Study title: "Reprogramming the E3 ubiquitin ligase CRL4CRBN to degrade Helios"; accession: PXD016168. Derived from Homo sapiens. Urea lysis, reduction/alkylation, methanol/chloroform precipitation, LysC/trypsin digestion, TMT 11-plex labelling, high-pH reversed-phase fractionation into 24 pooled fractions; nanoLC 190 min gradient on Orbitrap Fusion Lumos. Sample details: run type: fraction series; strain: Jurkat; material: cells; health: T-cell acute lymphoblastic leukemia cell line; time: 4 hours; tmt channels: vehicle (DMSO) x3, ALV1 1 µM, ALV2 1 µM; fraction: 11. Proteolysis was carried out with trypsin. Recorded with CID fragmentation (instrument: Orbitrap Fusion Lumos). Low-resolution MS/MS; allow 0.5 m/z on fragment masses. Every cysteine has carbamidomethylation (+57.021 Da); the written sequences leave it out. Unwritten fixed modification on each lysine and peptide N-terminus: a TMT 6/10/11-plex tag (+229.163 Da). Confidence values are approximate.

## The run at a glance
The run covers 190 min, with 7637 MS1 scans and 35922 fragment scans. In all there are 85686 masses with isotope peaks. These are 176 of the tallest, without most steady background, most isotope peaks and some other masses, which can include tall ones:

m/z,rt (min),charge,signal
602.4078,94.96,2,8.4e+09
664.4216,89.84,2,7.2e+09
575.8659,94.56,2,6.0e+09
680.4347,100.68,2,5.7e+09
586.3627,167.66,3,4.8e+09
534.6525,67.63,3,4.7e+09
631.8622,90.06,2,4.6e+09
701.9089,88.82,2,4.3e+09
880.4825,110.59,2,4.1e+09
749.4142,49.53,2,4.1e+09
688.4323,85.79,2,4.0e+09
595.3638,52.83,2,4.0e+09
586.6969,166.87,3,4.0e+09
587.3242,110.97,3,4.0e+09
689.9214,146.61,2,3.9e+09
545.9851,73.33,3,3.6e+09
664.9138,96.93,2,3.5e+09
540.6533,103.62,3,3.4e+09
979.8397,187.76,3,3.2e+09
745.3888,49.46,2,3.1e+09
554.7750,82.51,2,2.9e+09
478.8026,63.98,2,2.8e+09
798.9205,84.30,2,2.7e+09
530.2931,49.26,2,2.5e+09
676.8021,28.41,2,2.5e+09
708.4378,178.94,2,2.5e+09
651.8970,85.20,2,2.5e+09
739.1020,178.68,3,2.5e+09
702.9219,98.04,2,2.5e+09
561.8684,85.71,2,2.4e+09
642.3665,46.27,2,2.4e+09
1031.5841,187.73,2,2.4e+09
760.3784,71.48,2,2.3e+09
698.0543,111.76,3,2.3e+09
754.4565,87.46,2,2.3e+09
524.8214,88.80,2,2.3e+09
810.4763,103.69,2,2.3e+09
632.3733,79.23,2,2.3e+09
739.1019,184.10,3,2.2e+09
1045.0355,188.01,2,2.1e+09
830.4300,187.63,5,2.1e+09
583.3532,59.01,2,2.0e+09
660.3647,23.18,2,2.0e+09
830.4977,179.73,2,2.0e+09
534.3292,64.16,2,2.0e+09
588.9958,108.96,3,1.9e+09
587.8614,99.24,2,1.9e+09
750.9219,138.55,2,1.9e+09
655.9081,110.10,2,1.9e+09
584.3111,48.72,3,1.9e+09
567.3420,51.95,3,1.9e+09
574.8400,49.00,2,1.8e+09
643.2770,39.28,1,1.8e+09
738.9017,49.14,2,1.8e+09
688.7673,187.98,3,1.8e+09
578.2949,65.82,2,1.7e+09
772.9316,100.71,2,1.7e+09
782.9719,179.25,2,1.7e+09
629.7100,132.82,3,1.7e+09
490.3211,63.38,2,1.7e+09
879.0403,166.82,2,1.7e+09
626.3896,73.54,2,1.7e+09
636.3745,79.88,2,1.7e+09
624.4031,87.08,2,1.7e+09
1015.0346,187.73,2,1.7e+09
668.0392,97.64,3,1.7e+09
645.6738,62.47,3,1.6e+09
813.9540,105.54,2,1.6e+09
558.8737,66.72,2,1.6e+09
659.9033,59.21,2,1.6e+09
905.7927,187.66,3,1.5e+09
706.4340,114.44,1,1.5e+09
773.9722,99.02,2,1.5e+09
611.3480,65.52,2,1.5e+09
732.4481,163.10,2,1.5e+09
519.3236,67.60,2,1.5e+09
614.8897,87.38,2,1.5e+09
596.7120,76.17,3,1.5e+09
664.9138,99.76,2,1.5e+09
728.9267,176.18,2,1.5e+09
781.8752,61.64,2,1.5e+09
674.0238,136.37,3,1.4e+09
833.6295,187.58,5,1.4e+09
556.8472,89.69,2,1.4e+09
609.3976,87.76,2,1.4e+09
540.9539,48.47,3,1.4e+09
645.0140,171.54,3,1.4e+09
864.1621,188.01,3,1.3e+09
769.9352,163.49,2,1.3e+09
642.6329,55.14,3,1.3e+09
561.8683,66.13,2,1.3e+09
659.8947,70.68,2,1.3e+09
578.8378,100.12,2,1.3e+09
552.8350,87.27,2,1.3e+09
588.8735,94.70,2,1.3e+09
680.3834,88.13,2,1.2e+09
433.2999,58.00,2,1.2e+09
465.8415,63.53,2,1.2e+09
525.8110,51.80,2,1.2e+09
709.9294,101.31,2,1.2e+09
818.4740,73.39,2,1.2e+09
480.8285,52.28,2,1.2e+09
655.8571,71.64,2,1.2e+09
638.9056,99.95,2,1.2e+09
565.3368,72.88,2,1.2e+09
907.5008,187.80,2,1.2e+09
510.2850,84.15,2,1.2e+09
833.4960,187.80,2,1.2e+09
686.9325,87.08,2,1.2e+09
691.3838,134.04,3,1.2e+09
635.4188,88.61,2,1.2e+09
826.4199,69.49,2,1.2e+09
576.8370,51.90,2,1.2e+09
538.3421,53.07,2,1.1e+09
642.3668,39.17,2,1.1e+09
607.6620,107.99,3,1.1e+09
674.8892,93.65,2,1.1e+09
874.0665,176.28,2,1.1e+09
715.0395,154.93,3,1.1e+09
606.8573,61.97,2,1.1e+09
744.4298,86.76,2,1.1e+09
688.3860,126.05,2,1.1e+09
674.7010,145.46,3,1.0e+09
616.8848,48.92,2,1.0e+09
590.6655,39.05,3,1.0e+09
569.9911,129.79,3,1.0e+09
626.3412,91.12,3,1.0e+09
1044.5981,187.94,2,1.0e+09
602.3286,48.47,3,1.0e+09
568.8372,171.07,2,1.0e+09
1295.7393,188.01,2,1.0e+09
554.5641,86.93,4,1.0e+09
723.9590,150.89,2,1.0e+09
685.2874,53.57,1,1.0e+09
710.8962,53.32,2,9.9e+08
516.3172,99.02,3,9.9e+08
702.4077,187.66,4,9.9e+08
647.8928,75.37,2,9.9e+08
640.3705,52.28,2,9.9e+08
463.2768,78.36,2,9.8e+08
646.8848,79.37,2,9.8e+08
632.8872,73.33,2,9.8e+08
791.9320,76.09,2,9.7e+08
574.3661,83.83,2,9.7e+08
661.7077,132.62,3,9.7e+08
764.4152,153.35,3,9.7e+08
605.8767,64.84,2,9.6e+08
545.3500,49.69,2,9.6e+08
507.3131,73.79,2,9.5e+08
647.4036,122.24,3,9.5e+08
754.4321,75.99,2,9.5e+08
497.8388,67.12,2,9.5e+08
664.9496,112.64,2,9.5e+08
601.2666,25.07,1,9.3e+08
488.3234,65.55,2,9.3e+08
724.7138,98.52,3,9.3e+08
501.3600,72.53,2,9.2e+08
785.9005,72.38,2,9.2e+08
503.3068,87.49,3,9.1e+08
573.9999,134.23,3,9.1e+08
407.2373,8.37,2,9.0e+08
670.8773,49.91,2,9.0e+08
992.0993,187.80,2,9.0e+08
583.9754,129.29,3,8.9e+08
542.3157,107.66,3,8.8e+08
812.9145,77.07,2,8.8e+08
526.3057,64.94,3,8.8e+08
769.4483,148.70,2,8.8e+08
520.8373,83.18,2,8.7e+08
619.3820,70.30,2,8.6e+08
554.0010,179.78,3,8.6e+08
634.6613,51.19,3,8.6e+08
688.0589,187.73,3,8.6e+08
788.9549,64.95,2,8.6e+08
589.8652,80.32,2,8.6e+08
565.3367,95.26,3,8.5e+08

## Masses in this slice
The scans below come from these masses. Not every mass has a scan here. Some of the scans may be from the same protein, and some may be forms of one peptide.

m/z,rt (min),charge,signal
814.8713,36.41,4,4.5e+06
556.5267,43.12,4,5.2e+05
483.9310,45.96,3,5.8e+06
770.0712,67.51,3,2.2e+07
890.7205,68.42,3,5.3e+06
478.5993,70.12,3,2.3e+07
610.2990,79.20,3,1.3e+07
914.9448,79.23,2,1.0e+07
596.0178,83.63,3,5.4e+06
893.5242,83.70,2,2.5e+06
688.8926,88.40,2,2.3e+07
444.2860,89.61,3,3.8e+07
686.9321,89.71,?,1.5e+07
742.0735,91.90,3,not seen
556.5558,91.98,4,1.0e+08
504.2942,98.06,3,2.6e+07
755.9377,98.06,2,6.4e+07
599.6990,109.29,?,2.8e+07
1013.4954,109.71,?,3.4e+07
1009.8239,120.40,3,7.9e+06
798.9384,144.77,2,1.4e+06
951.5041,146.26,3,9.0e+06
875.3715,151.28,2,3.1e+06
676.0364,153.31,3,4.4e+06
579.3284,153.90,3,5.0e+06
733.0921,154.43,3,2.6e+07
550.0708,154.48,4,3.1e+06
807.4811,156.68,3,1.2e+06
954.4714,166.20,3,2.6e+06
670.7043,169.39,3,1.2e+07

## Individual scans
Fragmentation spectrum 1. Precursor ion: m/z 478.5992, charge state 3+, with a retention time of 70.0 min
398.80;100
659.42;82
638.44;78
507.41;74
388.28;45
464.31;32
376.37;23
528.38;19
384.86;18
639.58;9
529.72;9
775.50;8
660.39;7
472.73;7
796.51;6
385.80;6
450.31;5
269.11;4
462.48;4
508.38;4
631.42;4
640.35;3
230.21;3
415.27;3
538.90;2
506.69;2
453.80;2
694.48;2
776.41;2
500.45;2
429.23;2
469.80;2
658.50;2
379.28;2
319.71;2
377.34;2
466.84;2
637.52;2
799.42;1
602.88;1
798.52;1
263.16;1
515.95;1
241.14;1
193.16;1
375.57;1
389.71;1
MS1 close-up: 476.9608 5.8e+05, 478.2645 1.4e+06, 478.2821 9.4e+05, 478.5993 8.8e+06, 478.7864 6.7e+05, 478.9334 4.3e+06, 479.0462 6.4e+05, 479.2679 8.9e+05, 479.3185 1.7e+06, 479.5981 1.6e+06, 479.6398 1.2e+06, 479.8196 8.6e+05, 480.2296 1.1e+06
Leading candidate: ANLMHMMK, very high
Explained peaks:
398.80 → b5++
659.42 → b4
638.44 → y3
507.41 → y2
388.28 → y4++
464.31 → b6++
376.37 → y1
528.38 → b3
639.58 → y3 M+1
529.72 → b7++
775.50 → y4
660.39 → b4 M+1
472.73 → precursor-H2O+++
796.51 → b5
508.38 → y2 M+1
415.27 → b2
453.80 → y5++
776.41 → y4 M+1
377.34 → y1 M+1

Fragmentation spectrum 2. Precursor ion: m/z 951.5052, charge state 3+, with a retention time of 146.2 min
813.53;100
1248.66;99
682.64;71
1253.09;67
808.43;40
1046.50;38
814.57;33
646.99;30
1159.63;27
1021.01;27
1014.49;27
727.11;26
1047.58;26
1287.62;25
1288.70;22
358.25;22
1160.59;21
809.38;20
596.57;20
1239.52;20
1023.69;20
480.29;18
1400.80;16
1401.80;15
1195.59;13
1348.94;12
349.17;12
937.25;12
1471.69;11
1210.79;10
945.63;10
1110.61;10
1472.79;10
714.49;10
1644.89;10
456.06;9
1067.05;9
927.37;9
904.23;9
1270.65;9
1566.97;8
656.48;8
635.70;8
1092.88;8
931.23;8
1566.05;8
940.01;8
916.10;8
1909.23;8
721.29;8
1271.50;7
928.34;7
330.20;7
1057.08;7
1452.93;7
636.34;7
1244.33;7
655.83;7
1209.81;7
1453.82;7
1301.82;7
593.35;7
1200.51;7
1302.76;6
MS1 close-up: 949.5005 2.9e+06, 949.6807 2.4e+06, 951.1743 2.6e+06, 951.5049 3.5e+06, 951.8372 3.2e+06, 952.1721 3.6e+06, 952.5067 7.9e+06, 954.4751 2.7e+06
Leading candidate: QPTGTVPLSVTAALQLTHSQEDSSR, very high
Explained peaks:
813.53 → b6
682.64 → b12-H2O++
1253.09 → b22++
808.43 → y7
1046.50 → y9
814.57 → b6 M+1
1159.63 → y10
1021.01 → y19++
727.11 → b13++
1047.58 → y9 M+1
1287.62 → y11
1288.70 → y11 M+1
358.25 → b1
1160.59 → y10 M+1
809.38 → y7 M+1
1023.69 → b8
1400.80 → y12
1401.80 → y12 M+1
1195.59 → b21++
349.17 → y3
1471.69 → y13
1110.61 → b9
1472.79 → y13 M+1
714.49 → b5
456.06 → b7++
1067.05 → b19++
927.37 → y8-H2O
904.23 → b16++
1270.65 → y11-NH3
1566.97 → b14 M+1
1566.05 → b14
721.29 → y6
1271.50 → y11-NH3 M+1
330.20 → a1
1452.93 → b13
1209.81 → b10
1453.82 → b13 M+1
593.35 → y5

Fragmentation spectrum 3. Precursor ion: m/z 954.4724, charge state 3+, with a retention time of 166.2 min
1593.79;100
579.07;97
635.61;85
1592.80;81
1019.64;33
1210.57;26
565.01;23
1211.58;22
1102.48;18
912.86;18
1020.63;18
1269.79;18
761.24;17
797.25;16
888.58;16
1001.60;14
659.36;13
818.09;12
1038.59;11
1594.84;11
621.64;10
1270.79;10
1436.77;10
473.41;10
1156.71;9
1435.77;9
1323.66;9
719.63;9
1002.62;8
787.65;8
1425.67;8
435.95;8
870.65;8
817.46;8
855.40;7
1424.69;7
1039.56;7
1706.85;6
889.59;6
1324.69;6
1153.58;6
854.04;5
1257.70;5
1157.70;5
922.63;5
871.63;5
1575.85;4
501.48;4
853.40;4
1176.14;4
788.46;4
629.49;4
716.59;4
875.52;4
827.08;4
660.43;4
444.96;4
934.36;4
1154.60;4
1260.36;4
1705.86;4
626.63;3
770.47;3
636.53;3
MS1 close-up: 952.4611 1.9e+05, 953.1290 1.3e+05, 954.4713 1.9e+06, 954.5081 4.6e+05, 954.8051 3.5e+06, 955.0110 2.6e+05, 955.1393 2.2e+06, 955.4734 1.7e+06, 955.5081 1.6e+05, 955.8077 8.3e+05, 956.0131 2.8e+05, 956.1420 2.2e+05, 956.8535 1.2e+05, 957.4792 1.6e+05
Leading candidate: ISQASATMHLPATIGDYTDFYSSR, very high
Explained peaks:
1593.79 → y14 M+1
579.07 → b9++
635.61 → b10++
1592.80 → y14
1019.64 → b8
1210.57 → y10
1211.58 → y10 M+1
1102.48 → b19++
912.86 → b16++ or y16-H2O++
1020.63 → b8 M+1
1269.79 → b10
761.24 → b13-H2O++
797.25 → y14++
888.58 → b7
1001.60 → b8-H2O
659.36 → y5
1270.79 → b10 M+1
1156.71 → b9
1323.66 → y11
719.63 → b12++
787.65 → b6
870.65 → b7-H2O
1424.69 → y12
889.59 → b7 M+1
1324.69 → y11 M+1
1153.58 → y9
1157.70 → b9 M+1
1575.85 → y14-NH3
853.40 → y15++
788.46 → b6 M+1
629.49 → b4
716.59 → b5
875.52 → y7
660.43 → y5 M+1
1154.60 → y9 M+1
1260.36 → y23++
1705.86 → y15

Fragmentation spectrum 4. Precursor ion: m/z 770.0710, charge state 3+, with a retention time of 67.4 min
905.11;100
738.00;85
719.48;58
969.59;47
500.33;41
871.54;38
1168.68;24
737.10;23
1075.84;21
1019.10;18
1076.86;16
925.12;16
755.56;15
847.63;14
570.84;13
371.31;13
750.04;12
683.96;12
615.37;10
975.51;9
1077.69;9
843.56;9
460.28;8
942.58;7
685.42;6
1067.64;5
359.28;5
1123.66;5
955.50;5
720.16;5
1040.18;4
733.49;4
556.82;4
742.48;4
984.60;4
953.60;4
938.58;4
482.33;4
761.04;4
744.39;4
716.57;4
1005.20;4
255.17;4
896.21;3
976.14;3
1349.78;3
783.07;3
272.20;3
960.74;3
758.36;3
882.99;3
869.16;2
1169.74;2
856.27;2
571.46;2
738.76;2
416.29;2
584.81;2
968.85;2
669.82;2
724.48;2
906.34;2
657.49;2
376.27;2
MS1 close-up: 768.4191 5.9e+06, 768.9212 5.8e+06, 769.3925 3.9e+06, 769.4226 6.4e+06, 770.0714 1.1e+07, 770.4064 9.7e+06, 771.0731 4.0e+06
Leading candidate: ETPQGELRPEVVEDEVPR, very high
Explained peaks:
905.11 → b14++
719.48 → y12++
969.59 → b15++
500.33 → y4
871.54 → b6
1168.68 → y10
1019.10 → b16++
925.12 → y16++
847.63 → b13++
570.84 → b8++
371.31 → y3
683.96 → b10++
615.37 → y5
975.51 → y17++
843.56 → y7
460.28 → b2
942.58 → y8
685.42 → b4
1067.64 → b17++
359.28 → b1
1123.66 → b8-NH3
733.49 → b11++
742.48 → b5
984.60 → b7
482.33 → y4-H2O
744.39 → y6
255.17 → y2-NH3
1349.78 → b10-NH3
783.07 → b12++
272.20 → y2
1169.74 → y10 M+1

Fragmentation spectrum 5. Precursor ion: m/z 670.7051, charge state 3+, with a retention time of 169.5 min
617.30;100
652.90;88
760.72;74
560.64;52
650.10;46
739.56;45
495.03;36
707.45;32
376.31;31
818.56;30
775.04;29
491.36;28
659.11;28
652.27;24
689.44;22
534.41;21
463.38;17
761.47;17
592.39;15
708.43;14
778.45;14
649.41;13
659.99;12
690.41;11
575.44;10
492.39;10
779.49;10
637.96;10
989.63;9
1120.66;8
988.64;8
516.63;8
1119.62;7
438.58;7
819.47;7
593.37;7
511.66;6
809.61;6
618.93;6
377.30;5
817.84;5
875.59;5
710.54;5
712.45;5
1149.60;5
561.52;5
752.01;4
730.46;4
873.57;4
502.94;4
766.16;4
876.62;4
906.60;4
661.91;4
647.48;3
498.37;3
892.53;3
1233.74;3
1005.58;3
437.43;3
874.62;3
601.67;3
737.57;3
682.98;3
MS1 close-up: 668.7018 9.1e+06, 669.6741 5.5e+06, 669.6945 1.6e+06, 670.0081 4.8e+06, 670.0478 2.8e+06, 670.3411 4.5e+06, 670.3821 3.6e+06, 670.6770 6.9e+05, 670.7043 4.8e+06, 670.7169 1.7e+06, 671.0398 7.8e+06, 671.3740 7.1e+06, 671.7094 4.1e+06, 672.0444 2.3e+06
Leading candidate: APISNYIMLADTDK, very high
Explained peaks:
617.30 → b9++
760.72 → b12++
560.64 → b8++
650.10 → y9++
495.03 → b7++
707.45 → y4
376.31 → y1
491.36 → y2
652.27 → b10++
689.44 → y4-H2O
592.39 → y3
708.43 → y4 M+1
778.45 → y5
575.44 → y3-NH3
492.39 → y2 M+1
988.64 → b7
1119.62 → b8
593.37 → y3 M+1
377.30 → y1 M+1
875.59 → b6
712.45 → b5
873.57 → y6-H2O
1005.58 → y7-NH3
874.62 → y6-H2O M+1

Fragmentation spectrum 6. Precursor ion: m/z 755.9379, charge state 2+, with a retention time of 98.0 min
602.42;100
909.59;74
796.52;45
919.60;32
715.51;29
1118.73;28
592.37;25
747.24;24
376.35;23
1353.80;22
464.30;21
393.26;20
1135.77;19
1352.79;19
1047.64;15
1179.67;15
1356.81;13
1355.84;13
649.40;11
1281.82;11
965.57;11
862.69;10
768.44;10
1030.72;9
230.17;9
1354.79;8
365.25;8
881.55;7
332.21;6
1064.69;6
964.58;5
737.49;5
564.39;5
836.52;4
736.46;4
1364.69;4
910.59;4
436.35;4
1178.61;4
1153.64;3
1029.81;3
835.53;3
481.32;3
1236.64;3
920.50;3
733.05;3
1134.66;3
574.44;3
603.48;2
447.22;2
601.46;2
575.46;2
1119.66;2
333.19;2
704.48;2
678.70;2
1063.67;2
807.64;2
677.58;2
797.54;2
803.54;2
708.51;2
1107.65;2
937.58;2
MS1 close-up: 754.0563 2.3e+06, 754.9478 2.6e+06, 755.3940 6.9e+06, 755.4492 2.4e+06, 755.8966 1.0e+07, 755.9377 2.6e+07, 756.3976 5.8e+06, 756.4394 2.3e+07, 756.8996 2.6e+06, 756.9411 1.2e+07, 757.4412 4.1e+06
Leading candidate: YAQGFLPEK, very high
Explained peaks:
602.42 → y3
909.59 → b6
796.52 → b5
919.60 → y6
715.51 → y4
1118.73 → y8
592.37 → b3
747.24 → precursor-H2O++
376.35 → y1
464.30 → b2
393.26 → b1
1135.77 → b8
1047.64 → y7
649.40 → b4
862.69 → y5
768.44 → a5
1030.72 → y7-NH3
365.25 → a1
881.55 → a6
564.39 → a3
910.59 → b6 M+1
436.35 → a2
920.50 → y6 M+1
574.44 → b3-H2O
603.48 → y3 M+1
1119.66 → y8 M+1
797.54 → b5 M+1

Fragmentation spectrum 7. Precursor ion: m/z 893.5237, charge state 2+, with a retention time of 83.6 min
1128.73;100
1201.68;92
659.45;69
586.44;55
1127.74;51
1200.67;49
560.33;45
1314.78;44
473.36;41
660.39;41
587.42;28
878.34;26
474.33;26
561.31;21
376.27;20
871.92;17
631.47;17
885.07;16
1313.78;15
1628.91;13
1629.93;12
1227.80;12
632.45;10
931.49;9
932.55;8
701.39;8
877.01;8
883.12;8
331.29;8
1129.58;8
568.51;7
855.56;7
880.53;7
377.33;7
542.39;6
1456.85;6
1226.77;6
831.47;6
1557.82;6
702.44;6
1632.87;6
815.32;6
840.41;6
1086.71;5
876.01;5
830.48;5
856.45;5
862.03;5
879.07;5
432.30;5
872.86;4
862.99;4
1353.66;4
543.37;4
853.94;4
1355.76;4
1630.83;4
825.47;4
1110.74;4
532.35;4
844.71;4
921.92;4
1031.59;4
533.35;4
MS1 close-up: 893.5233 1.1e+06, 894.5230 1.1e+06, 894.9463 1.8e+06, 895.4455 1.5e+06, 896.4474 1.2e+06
Leading candidate: TTQVPVTEDLPK, very high
Explained peaks:
659.45 → b4
586.44 → y3
1127.74 → y8
1200.67 → b9
560.33 → b3
473.36 → y2
587.42 → y3 M+1
561.31 → b3 M+1
376.27 → y1
631.47 → a4
1313.78 → b10
931.49 → y6
701.39 → y4
331.29 → b1
568.51 → y3-H2O
855.56 → b6
377.33 → y1 M+1
542.39 → b3-H2O
1226.77 → y9
830.48 → y5
432.30 → b2
1110.74 → y8-NH3
532.35 → a3

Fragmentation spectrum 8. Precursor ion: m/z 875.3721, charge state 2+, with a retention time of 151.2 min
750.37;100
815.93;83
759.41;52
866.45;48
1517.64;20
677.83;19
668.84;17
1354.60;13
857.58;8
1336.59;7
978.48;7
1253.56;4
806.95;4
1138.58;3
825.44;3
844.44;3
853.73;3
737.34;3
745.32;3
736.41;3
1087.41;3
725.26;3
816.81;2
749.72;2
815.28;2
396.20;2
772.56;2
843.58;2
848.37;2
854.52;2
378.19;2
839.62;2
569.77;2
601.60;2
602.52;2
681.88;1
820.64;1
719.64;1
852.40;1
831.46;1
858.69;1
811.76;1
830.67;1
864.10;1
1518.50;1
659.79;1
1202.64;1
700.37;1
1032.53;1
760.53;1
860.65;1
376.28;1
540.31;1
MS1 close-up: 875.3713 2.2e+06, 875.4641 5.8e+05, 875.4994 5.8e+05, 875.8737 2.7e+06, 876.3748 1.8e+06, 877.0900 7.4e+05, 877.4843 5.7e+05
Leading candidate: FYCDYCDTYLT, very high
Explained peaks:
866.45 → precursor-H2O++
1517.64 → b9
1354.60 → b8
1336.59 → b8-H2O
978.48 → b5
1253.56 → b7
1138.58 → b6
1518.50 → b9 M+1

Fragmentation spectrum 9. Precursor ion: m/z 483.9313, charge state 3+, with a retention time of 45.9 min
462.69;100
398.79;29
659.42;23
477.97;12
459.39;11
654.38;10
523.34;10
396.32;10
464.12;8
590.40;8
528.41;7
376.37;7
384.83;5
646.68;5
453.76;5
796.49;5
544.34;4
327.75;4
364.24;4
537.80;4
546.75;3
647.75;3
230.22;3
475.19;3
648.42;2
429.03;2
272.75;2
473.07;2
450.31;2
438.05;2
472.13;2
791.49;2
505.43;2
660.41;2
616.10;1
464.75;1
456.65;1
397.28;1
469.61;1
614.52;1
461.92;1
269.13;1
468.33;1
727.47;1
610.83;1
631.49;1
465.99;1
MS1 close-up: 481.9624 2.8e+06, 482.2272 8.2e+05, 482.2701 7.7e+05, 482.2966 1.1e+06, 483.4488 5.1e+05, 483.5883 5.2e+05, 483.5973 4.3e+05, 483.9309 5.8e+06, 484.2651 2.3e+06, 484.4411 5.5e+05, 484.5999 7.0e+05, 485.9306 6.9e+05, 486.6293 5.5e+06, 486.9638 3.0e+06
Compared with scan 1, this peptide measures about 16.00 Da heavier. Recurring here: scan 1's b3, b4, b5, b5++, b6++ and y1. Shifted by that mass, divided by the ion's charge: that scan's b7++ to 537.80, y2 to 523.34, y3 to 654.38, y4 to 791.49, y4++ to 396.32.
Leading candidate: ANLMHMM[Oxidation]K, high
Explained peaks:
398.79 → b5++
659.42 → b4
477.97 → precursor-H2O+++
654.38 → y3
523.34 → y2
396.32 → y4++
464.12 → b6++
528.41 → b3
376.37 → y1
796.49 → b5
327.75 → y3++
537.80 → b7++
791.49 → y4
660.41 → b4 M+1

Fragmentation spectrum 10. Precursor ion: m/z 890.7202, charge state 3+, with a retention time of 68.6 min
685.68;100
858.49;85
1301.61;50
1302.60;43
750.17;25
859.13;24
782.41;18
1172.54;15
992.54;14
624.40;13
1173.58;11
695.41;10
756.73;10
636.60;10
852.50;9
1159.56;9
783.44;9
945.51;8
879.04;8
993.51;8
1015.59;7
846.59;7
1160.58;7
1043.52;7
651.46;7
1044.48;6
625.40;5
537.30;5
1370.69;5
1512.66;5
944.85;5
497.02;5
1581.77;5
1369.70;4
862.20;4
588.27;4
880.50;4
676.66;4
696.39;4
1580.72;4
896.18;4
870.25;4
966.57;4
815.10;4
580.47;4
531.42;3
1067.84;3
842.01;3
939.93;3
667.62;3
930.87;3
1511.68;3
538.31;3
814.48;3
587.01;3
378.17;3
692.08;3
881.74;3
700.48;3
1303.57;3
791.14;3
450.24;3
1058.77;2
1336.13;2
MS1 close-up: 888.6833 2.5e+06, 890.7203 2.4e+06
Leading candidate: CSDNSSYEEPLS[Phospho]PISASSSTSR, very high
Explained peaks:
685.68 → y13++
858.49 → precursor-H3PO4+++
1301.61 → b9
1302.60 → b9 M+1
750.17 → y14++
782.41 → y8
1172.54 → b8
992.54 → y10
624.40 → y6
1173.58 → b8 M+1
695.41 → y7
756.73 → b11++
636.60 → y13-H3PO4++ or y12++
852.50 → a6
1159.56 → y11
783.44 → y8 M+1
993.51 → y10 M+1
1160.58 → y11 M+1
1043.52 → b7
625.40 → y6 M+1
537.30 → y5
1370.69 → a10
1369.70 → y13
880.50 → b6
696.39 → y7 M+1
1580.72 → b12-H3PO4
580.47 → y11++
531.42 → y11-H3PO4++
1511.68 → b11
814.48 → y15++
791.14 → b12-H3PO4++
450.24 → y4

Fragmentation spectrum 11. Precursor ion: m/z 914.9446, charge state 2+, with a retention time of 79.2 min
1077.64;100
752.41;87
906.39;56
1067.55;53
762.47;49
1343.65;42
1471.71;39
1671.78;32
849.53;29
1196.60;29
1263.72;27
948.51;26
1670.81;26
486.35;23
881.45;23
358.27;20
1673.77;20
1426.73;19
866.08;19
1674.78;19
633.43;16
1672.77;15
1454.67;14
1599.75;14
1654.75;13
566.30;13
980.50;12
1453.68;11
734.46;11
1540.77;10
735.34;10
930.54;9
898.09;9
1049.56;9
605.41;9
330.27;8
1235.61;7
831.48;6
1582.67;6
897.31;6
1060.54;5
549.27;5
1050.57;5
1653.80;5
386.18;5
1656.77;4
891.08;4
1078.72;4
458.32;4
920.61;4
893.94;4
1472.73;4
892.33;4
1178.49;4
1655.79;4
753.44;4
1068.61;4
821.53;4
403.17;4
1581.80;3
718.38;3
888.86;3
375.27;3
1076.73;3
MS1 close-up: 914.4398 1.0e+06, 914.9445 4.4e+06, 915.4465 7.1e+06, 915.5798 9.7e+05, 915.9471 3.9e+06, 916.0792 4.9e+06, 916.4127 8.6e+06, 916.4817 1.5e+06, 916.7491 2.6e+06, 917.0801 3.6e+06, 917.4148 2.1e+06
Leading candidate: QQFESVEWYNNR, very high
Explained peaks:
1077.64 → b7
752.41 → y5
906.39 → precursor-H2O++
1067.55 → y8
762.47 → b4
1343.65 → y10
1471.71 → y11
849.53 → b5
1196.60 → y9
1263.72 → b8
948.51 → b6
486.35 → b2
881.45 → y6
358.27 → b1
1426.73 → b9
633.43 → b3
1454.67 → y11-NH3
1654.75 → b11
566.30 → y4
980.50 → y7
1453.68 → y11-H2O
734.46 → a4 or y5-H2O
1540.77 → b10
930.54 → b6-H2O
1049.56 → y8-H2O or a7
605.41 → a3
330.27 → a1
1235.61 → a8
831.48 → b5-H2O
1060.54 → b7-NH3
549.27 → y4-NH3
386.18 → y3-NH3
1078.72 → b7 M+1
458.32 → a2
920.61 → a6
1472.73 → y11 M+1
1178.49 → y9-H2O
1655.79 → b11 M+1
753.44 → y5 M+1
1068.61 → y8 M+1
821.53 → a5
403.17 → y3

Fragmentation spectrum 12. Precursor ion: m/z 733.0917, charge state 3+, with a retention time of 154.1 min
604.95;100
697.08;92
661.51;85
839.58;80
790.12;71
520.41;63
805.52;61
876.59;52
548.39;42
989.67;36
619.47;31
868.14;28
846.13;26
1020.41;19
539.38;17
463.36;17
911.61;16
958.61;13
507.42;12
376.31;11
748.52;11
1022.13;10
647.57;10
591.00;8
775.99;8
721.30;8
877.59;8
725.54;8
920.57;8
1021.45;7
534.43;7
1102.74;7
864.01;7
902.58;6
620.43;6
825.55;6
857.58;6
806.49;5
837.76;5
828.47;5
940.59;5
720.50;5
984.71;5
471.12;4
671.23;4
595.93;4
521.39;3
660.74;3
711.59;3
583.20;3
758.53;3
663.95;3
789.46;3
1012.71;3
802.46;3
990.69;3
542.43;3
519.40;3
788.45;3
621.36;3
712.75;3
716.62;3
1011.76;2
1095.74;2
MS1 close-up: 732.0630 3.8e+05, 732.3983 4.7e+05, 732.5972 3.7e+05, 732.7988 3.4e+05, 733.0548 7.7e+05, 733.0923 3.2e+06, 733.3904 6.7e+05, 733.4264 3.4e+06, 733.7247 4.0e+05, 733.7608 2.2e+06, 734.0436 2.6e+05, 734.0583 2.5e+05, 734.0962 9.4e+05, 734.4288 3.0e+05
Leading candidate: DLNVSVTHLIAGEVGSK, very high
Explained peaks:
604.95 → b9++
697.08 → b11++
661.51 → b10++
839.58 → b14++ or b6-H2O
790.12 → b13++
520.41 → y3
805.52 → y6
876.59 → y7
548.39 → b8++
989.67 → y8
619.47 → y4
868.14 → b15++
539.38 → b8-H2O++
463.36 → y2
911.61 → b16++
958.61 → b7
376.31 → y1
748.52 → y5
877.59 → y7 M+1
725.54 → b12++
1102.74 → y9
857.58 → b6
806.49 → y6 M+1
940.59 → b7-H2O
720.50 → y12++
521.39 → y3 M+1
758.53 → b5
990.69 → y8 M+1
1095.74 → b8

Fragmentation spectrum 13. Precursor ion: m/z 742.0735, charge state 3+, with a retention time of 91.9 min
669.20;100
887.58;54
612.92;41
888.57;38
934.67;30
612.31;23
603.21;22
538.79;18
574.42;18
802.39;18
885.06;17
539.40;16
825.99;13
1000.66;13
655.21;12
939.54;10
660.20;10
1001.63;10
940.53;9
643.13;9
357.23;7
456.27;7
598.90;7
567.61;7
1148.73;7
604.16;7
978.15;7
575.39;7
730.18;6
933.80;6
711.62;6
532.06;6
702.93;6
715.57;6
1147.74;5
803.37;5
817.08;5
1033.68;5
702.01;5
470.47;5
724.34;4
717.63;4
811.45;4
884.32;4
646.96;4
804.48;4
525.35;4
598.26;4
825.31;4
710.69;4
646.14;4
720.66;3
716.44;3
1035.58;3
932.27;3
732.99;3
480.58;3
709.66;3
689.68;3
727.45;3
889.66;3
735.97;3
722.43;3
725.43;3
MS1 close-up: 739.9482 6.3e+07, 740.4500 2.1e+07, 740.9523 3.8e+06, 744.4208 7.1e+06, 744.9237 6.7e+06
Leading candidate: DLVGMGHHFLPSEPTK at M+1, very high
Explained peaks:
669.20 → b10++
887.58 → y6
888.57 → y6 M+1
612.31 → b9++
538.79 → b8++
574.42 → y3
802.39 → b6
1000.66 → y7
939.54 → b7
1001.63 → y7 M+1
643.13 → y9++
575.39 → y3 M+1
711.62 → y10++
1147.74 → y8
803.37 → b6 M+1
727.45 → b5-H2O

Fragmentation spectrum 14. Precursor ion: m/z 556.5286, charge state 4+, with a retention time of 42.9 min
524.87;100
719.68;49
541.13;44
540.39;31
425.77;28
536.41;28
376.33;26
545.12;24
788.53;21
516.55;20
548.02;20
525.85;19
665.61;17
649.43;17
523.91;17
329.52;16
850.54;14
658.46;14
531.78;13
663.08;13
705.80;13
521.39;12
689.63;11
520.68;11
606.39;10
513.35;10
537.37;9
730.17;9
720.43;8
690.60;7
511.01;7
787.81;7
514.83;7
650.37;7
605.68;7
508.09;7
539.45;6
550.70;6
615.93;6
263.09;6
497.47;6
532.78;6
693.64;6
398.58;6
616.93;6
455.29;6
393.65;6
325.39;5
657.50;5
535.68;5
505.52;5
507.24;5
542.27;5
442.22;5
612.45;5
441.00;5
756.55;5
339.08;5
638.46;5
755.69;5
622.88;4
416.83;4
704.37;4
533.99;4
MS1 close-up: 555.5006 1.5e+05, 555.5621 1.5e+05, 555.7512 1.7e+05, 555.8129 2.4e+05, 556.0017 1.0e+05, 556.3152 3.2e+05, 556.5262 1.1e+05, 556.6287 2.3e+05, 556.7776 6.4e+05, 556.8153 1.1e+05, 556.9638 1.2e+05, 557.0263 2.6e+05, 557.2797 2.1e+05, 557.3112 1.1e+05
Leading candidate: YCQ[Deamidated]RPCDNLHLCK, low or YCQRPCDN[Deamidated]LHLCK, very low
The site of the modification is ambiguous.
Explained peaks for the first candidate:
719.68 → b9++
536.41 → y2
376.33 → y1
649.43 → y3
663.08 → b8++
537.37 → y2 M+1
650.37 → y3 M+1
693.64 → y9++

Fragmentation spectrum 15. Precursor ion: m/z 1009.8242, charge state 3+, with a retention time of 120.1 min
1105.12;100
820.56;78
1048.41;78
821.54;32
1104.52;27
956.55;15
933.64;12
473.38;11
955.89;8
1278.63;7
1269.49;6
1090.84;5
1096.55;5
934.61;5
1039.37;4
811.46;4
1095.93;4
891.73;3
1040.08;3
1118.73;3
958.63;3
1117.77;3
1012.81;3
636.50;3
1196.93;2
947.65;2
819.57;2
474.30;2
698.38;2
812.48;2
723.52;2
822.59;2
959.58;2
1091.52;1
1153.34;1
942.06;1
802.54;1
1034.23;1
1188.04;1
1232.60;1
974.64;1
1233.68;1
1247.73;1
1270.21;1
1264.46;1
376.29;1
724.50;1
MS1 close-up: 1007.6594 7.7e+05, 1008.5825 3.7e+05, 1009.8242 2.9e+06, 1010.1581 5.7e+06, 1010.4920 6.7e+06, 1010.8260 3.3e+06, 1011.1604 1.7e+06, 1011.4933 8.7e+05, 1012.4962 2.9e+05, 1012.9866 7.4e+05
Leading candidate: NCGHIFCNTCSSNELALPSYPK, very high
Explained peaks:
820.56 → y5
1048.41 → b16++
821.54 → y5 M+1
1104.52 → b17++
933.64 → y6
473.38 → y2
934.61 → y6 M+1
811.46 → b5
891.73 → b13++
1118.73 → b7
958.63 → b6
1117.77 → y8
1012.81 → b15++
636.50 → y3
1196.93 → b19++
474.30 → y2 M+1
812.48 → b5 M+1
959.58 → b6 M+1

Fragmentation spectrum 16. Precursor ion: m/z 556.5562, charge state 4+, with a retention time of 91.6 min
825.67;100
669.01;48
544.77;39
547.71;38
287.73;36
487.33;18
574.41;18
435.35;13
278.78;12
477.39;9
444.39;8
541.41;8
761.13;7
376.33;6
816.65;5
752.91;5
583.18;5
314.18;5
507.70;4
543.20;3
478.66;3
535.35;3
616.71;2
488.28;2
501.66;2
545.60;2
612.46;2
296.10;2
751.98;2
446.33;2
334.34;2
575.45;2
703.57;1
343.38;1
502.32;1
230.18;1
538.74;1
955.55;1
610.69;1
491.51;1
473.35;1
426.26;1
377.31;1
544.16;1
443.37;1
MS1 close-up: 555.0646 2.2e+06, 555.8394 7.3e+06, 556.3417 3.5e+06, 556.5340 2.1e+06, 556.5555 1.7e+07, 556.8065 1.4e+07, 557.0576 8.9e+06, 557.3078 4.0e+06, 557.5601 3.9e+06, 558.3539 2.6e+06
Leading candidate: DLVGMGHHFLPSEPTK, very high
Explained peaks:
825.67 → b13++
669.01 → b10++
287.73 → y3++
574.41 → y3 or y8++
435.35 → y6-H2O++
477.39 → y2
444.39 → y6++
761.13 → b12++
376.33 → y1
816.65 → b13-H2O++
377.31 → y1 M+1

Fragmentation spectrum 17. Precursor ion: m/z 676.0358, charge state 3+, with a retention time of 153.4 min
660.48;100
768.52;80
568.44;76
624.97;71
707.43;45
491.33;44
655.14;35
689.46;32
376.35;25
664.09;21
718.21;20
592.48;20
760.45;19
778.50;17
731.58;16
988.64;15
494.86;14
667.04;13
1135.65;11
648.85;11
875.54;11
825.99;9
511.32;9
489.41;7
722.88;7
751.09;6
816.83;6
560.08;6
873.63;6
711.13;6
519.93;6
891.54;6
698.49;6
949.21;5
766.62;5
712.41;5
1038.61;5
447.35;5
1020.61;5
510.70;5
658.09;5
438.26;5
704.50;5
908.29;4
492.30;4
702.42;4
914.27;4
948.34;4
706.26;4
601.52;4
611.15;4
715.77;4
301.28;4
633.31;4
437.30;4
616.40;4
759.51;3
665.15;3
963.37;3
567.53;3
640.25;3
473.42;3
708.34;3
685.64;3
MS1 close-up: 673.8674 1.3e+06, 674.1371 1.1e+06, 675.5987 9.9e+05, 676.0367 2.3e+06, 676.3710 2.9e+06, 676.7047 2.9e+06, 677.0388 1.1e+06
Against scan 5, this peptide measures about 15.99 Da heavier. The peaks in common include that scan's b6, b7, b7++, y1, y2, y3, y4 and y5. Shifted by that mass, divided by the ion's charge: scan 5's b8 to 1135.65, b8++ to 568.44, b9++ to 624.97, b10++ to 660.48, b12++ to 768.52.
Leading candidate: APISNYIM[Oxidation]LADTDK, very high
Explained peaks:
660.48 → b10++
768.52 → b12++
568.44 → b8++
624.97 → b9++
707.43 → y4
491.33 → y2
689.46 → y4-H2O
376.35 → y1
718.21 → b11++
592.48 → y3
760.45 → y5-H2O
778.50 → y5
988.64 → b7
494.86 → b7++
1135.65 → b8
648.85 → y9-H2O++
875.54 → b6
825.99 → b13++
873.63 → y6-H2O
519.93 → y7++
891.54 → y6
712.41 → b5
1038.61 → y7
1020.61 → y7-H2O
658.09 → y9++
492.30 → y2 M+1
301.28 → b1
473.42 → y2-H2O
708.34 → y4 M+1

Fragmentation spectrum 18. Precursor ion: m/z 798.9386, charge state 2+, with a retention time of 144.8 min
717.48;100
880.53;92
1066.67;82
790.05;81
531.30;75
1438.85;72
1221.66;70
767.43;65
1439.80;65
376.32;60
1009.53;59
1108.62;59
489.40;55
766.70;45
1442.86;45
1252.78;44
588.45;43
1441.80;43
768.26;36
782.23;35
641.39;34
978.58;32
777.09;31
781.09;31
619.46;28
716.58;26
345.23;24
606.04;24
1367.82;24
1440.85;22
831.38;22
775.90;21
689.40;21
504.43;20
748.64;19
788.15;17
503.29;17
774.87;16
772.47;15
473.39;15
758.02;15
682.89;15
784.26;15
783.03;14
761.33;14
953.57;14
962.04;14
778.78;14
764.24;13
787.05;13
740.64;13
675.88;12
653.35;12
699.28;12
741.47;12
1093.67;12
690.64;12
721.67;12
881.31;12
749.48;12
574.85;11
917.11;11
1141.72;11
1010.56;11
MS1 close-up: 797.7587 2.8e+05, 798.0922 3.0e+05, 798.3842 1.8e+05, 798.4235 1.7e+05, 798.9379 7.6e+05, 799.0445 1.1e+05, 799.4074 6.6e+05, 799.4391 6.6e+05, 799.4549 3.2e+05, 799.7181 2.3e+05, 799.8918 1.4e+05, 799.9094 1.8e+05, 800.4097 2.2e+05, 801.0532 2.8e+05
Leading candidate: N[Deamidated]GEWYEVLK, very high
Explained peaks:
717.48 → y4
880.53 → y5
1066.67 → y6
790.05 → precursor-H2O++
531.30 → b3
1221.66 → b8
376.32 → y1
1009.53 → b6
1108.62 → b7
489.40 → y2
1252.78 → y8
588.45 → y3
345.23 → b1
689.40 → a4
503.29 → a3
1010.56 → b6 M+1

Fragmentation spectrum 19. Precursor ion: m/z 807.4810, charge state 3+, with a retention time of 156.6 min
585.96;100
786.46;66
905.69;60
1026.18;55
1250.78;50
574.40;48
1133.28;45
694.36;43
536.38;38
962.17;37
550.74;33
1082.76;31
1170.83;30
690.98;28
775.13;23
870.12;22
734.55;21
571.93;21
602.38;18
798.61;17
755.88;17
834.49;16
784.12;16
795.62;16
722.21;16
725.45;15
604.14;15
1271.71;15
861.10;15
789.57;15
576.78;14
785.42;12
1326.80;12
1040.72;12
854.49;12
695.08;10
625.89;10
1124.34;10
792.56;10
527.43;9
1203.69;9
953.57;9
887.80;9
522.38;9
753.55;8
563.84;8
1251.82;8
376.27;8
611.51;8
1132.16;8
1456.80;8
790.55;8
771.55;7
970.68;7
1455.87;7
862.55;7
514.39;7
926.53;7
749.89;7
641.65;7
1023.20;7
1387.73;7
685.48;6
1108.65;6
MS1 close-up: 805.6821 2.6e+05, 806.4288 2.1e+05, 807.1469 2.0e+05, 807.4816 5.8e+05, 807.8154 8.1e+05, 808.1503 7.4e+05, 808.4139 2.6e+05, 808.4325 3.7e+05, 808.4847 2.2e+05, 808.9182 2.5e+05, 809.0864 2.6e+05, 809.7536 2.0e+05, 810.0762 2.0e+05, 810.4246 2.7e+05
Leading candidate: KQPTGTVPLSVTAALQLTH, very high
Explained peaks:
585.96 → b7++
905.69 → b14++
1026.18 → b16++
1250.78 → y12
1133.28 → b18++
536.38 → b6++
962.17 → b15++
1082.76 → b17++
1170.83 → b7
690.98 → b9++
775.13 → b11-H2O++
870.12 → b13++
734.55 → b10++
834.49 → b12++
784.12 → b11++
861.10 → b13-H2O++
1040.72 → y10
854.49 → y8
625.89 → y12++
1124.34 → b18-H2O++
753.55 → y7
1251.82 → y12 M+1
611.51 → y5
970.68 → b5

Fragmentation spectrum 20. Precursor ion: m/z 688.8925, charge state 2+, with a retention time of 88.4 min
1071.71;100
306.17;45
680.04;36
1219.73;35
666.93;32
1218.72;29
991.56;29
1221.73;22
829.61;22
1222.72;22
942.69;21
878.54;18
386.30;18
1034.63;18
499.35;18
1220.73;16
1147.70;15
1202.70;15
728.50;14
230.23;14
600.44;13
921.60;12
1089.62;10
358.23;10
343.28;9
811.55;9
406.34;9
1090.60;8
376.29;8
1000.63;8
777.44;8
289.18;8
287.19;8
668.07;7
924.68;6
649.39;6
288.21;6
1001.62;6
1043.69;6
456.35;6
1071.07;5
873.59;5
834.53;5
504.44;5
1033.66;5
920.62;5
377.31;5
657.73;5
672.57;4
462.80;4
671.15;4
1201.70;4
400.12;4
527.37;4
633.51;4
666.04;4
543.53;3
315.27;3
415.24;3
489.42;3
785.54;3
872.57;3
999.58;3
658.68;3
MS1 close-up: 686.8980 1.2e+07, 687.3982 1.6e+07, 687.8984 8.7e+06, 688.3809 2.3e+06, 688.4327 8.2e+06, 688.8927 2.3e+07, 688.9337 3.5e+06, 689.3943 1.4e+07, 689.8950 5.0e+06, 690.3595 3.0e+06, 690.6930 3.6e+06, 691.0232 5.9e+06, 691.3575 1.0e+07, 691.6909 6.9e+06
Leading candidate: GVLTQTLEMR, very high
Explained peaks:
1071.71 → b8
306.17 → y2
680.04 → precursor-H2O++
991.56 → y8
829.61 → b6
942.69 → b7
878.54 → y7
386.30 → b2
499.35 → b3
1202.70 → b9
728.50 → b5
600.44 → b4
358.23 → a2
811.55 → b6-H2O
1090.60 → y9
777.44 → y6
289.18 → y2-NH3
287.19 → b1
924.68 → b7-H2O
649.39 → y5
1043.69 → a8

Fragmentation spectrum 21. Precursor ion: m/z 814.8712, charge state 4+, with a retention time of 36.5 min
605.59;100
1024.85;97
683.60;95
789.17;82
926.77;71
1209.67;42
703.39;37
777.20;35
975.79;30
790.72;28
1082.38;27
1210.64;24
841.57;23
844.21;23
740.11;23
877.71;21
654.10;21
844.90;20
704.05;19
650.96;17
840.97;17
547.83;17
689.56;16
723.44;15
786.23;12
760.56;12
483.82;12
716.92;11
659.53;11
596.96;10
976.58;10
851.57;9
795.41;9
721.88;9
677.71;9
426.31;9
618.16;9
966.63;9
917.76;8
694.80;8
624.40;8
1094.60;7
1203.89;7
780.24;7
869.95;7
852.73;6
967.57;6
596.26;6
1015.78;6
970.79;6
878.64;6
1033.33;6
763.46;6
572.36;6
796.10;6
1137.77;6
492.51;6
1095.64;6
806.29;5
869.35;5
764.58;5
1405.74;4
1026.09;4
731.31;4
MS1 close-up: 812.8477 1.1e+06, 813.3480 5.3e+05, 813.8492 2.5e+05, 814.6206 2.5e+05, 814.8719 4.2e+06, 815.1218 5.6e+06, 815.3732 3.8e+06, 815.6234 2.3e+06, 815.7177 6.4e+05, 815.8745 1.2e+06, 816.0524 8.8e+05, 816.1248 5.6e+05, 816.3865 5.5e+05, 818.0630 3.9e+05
Leading candidate: HQEVQDQDPVFQGSDSSGYQS[Phospho]DHK, low or HQEVQDQDPVFQGSDSSGY[Phospho]QSDHK, very low
The site of the modification is ambiguous.
Explained peaks for the first candidate:
605.59 → b8++
1024.85 → y16++
683.60 → y16+++
789.17 → y12++
926.77 → y14++
1209.67 → b8
703.39 → b10++
777.20 → b11++
975.79 → y15++ or y16-H3PO4++
790.72 → precursor-H3PO4++++
1082.38 → y17++
1210.64 → b8 M+1
740.11 → y12-H3PO4++
877.71 → y14-H3PO4++
654.10 → b9++
840.97 → b12++
547.83 → b7++
723.44 → b4
760.56 → y11++
483.82 → b6++
716.92 → y10++
659.53 → y9++
851.57 → b5
795.41 → y4
721.88 → y17+++
426.31 → b5++
618.16 → y14+++
966.63 → b6
624.40 → b3
1094.60 → b7
852.73 → b5 M+1
967.57 → b6 M+1
596.26 → a3
970.79 → b15++
572.36 → y7++
1095.64 → b7 M+1
869.35 → b13++
1405.74 → b10

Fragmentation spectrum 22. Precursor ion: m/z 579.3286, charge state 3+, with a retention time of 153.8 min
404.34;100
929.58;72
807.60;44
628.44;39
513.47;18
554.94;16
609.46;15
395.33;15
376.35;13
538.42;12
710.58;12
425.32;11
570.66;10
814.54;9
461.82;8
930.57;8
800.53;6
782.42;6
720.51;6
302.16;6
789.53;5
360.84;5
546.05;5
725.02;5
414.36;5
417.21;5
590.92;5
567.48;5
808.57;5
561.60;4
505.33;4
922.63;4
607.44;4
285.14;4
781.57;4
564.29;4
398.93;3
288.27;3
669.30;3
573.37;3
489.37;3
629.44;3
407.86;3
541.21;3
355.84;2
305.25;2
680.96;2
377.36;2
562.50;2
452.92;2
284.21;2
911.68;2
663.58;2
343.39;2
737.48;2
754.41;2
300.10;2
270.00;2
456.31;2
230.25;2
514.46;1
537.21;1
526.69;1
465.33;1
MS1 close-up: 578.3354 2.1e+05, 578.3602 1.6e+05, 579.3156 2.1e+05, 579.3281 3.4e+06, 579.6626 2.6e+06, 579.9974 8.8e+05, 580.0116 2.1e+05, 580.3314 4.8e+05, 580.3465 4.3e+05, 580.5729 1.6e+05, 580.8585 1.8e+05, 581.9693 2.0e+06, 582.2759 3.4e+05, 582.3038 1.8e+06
Leading candidate: IAVDWDPTALHLR, very high
Explained peaks:
404.34 → y7++
929.58 → b6
807.60 → y7
628.44 → b4
513.47 → b3
554.94 → y9++
609.46 → y5
395.33 → y7-H2O++
538.42 → y4
710.58 → y6
425.32 → y3
814.54 → b5
461.82 → y8++
930.57 → b6 M+1
789.53 → y7-H2O
725.02 → b11++
414.36 → b2
590.92 → b9-H2O++
808.57 → y7 M+1
922.63 → y8
781.57 → b12++
288.27 → y2
629.44 → b4 M+1
355.84 → y6++
305.25 → y5++
514.46 → b3 M+1

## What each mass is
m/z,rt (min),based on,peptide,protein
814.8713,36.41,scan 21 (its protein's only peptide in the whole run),HQEVQDQDPVFQGSDSSGYQS[Phospho]DHK (site uncertain),POLR1F (rests on one peptide)
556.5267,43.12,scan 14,YCQ[Deamidated]RPCDNLHLCK (uncertain),"ZC3HAV1, if the peptide is right"
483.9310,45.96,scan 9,ANLMHMM[Oxidation]K,RUFY1
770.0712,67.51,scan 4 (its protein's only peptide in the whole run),ETPQGELRPEVVEDEVPR,SH3BP5L (rests on one peptide)
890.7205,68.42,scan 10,CSDNSSYEEPLS[Phospho]PISASSSTSR,PHC2
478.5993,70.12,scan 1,ANLMHMMK,RUFY1
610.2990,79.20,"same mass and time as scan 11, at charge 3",QQFESVEWYNNR,DICER1
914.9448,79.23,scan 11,QQFESVEWYNNR,DICER1
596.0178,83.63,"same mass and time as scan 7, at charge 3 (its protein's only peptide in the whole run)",TTQVPVTEDLPK,PRDM2 (rests on one peptide)
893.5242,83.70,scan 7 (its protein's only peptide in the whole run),TTQVPVTEDLPK,PRDM2 (rests on one peptide)
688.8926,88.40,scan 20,GVLTQTLEMR,TOPBP1
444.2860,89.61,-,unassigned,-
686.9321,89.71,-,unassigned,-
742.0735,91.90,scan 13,DLVGMGHHFLPSEPTK at M+1,PHC2
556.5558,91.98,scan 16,DLVGMGHHFLPSEPTK,PHC2
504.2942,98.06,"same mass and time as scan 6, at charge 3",YAQGFLPEK,PHC2
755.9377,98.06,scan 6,YAQGFLPEK,PHC2
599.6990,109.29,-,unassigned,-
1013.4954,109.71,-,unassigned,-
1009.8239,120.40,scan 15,NCGHIFCNTCSSNELALPSYPK,RUFY1
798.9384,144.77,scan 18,N[Deamidated]GEWYEVLK,HEATR1
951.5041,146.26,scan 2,QPTGTVPLSVTAALQLTHSQEDSSR,PHC2
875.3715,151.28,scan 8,FYCDYCDTYLT,SNRPC
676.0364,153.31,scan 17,APISNYIM[Oxidation]LADTDK,DICER1
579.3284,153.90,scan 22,IAVDWDPTALHLR,USP32
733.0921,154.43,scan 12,DLNVSVTHLIAGEVGSK,TOPBP1
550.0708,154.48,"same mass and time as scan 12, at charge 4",DLNVSVTHLIAGEVGSK,TOPBP1
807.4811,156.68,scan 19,KQPTGTVPLSVTAALQLTH,PHC2
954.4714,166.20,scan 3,ISQASATMHLPATIGDYTDFYSSR,FAH
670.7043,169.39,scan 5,APISNYIMLADTDK,DICER1

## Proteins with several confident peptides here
- Scans 1, 9 and 15: 2 peptides of RUN and FYVE domain-containing protein 1 (RUFY1, Q96T51). These scans cover residues 114-121 and 666-687 of its 708 residues.
- Scans 2, 6, 10, 13, 16 and 19: 5 peptides of Polyhomeotic-like protein 2 (PHC2, Q8IXK0). These scans cover residues 601-609, 714-761 and 778-793 of its 858 residues.
- Scans 5, 11 and 17: 2 peptides of Endoribonuclease Dicer (DICER1, Q9UPY3). These scans cover residues 393-404 and 555-568 of its 1922 residues.
- Scans 12 and 20: 2 peptides of DNA topoisomerase 2-binding protein 1 (TOPBP1, Q92547). These scans cover residues 138-154 and 1059-1068 of its 1522 residues.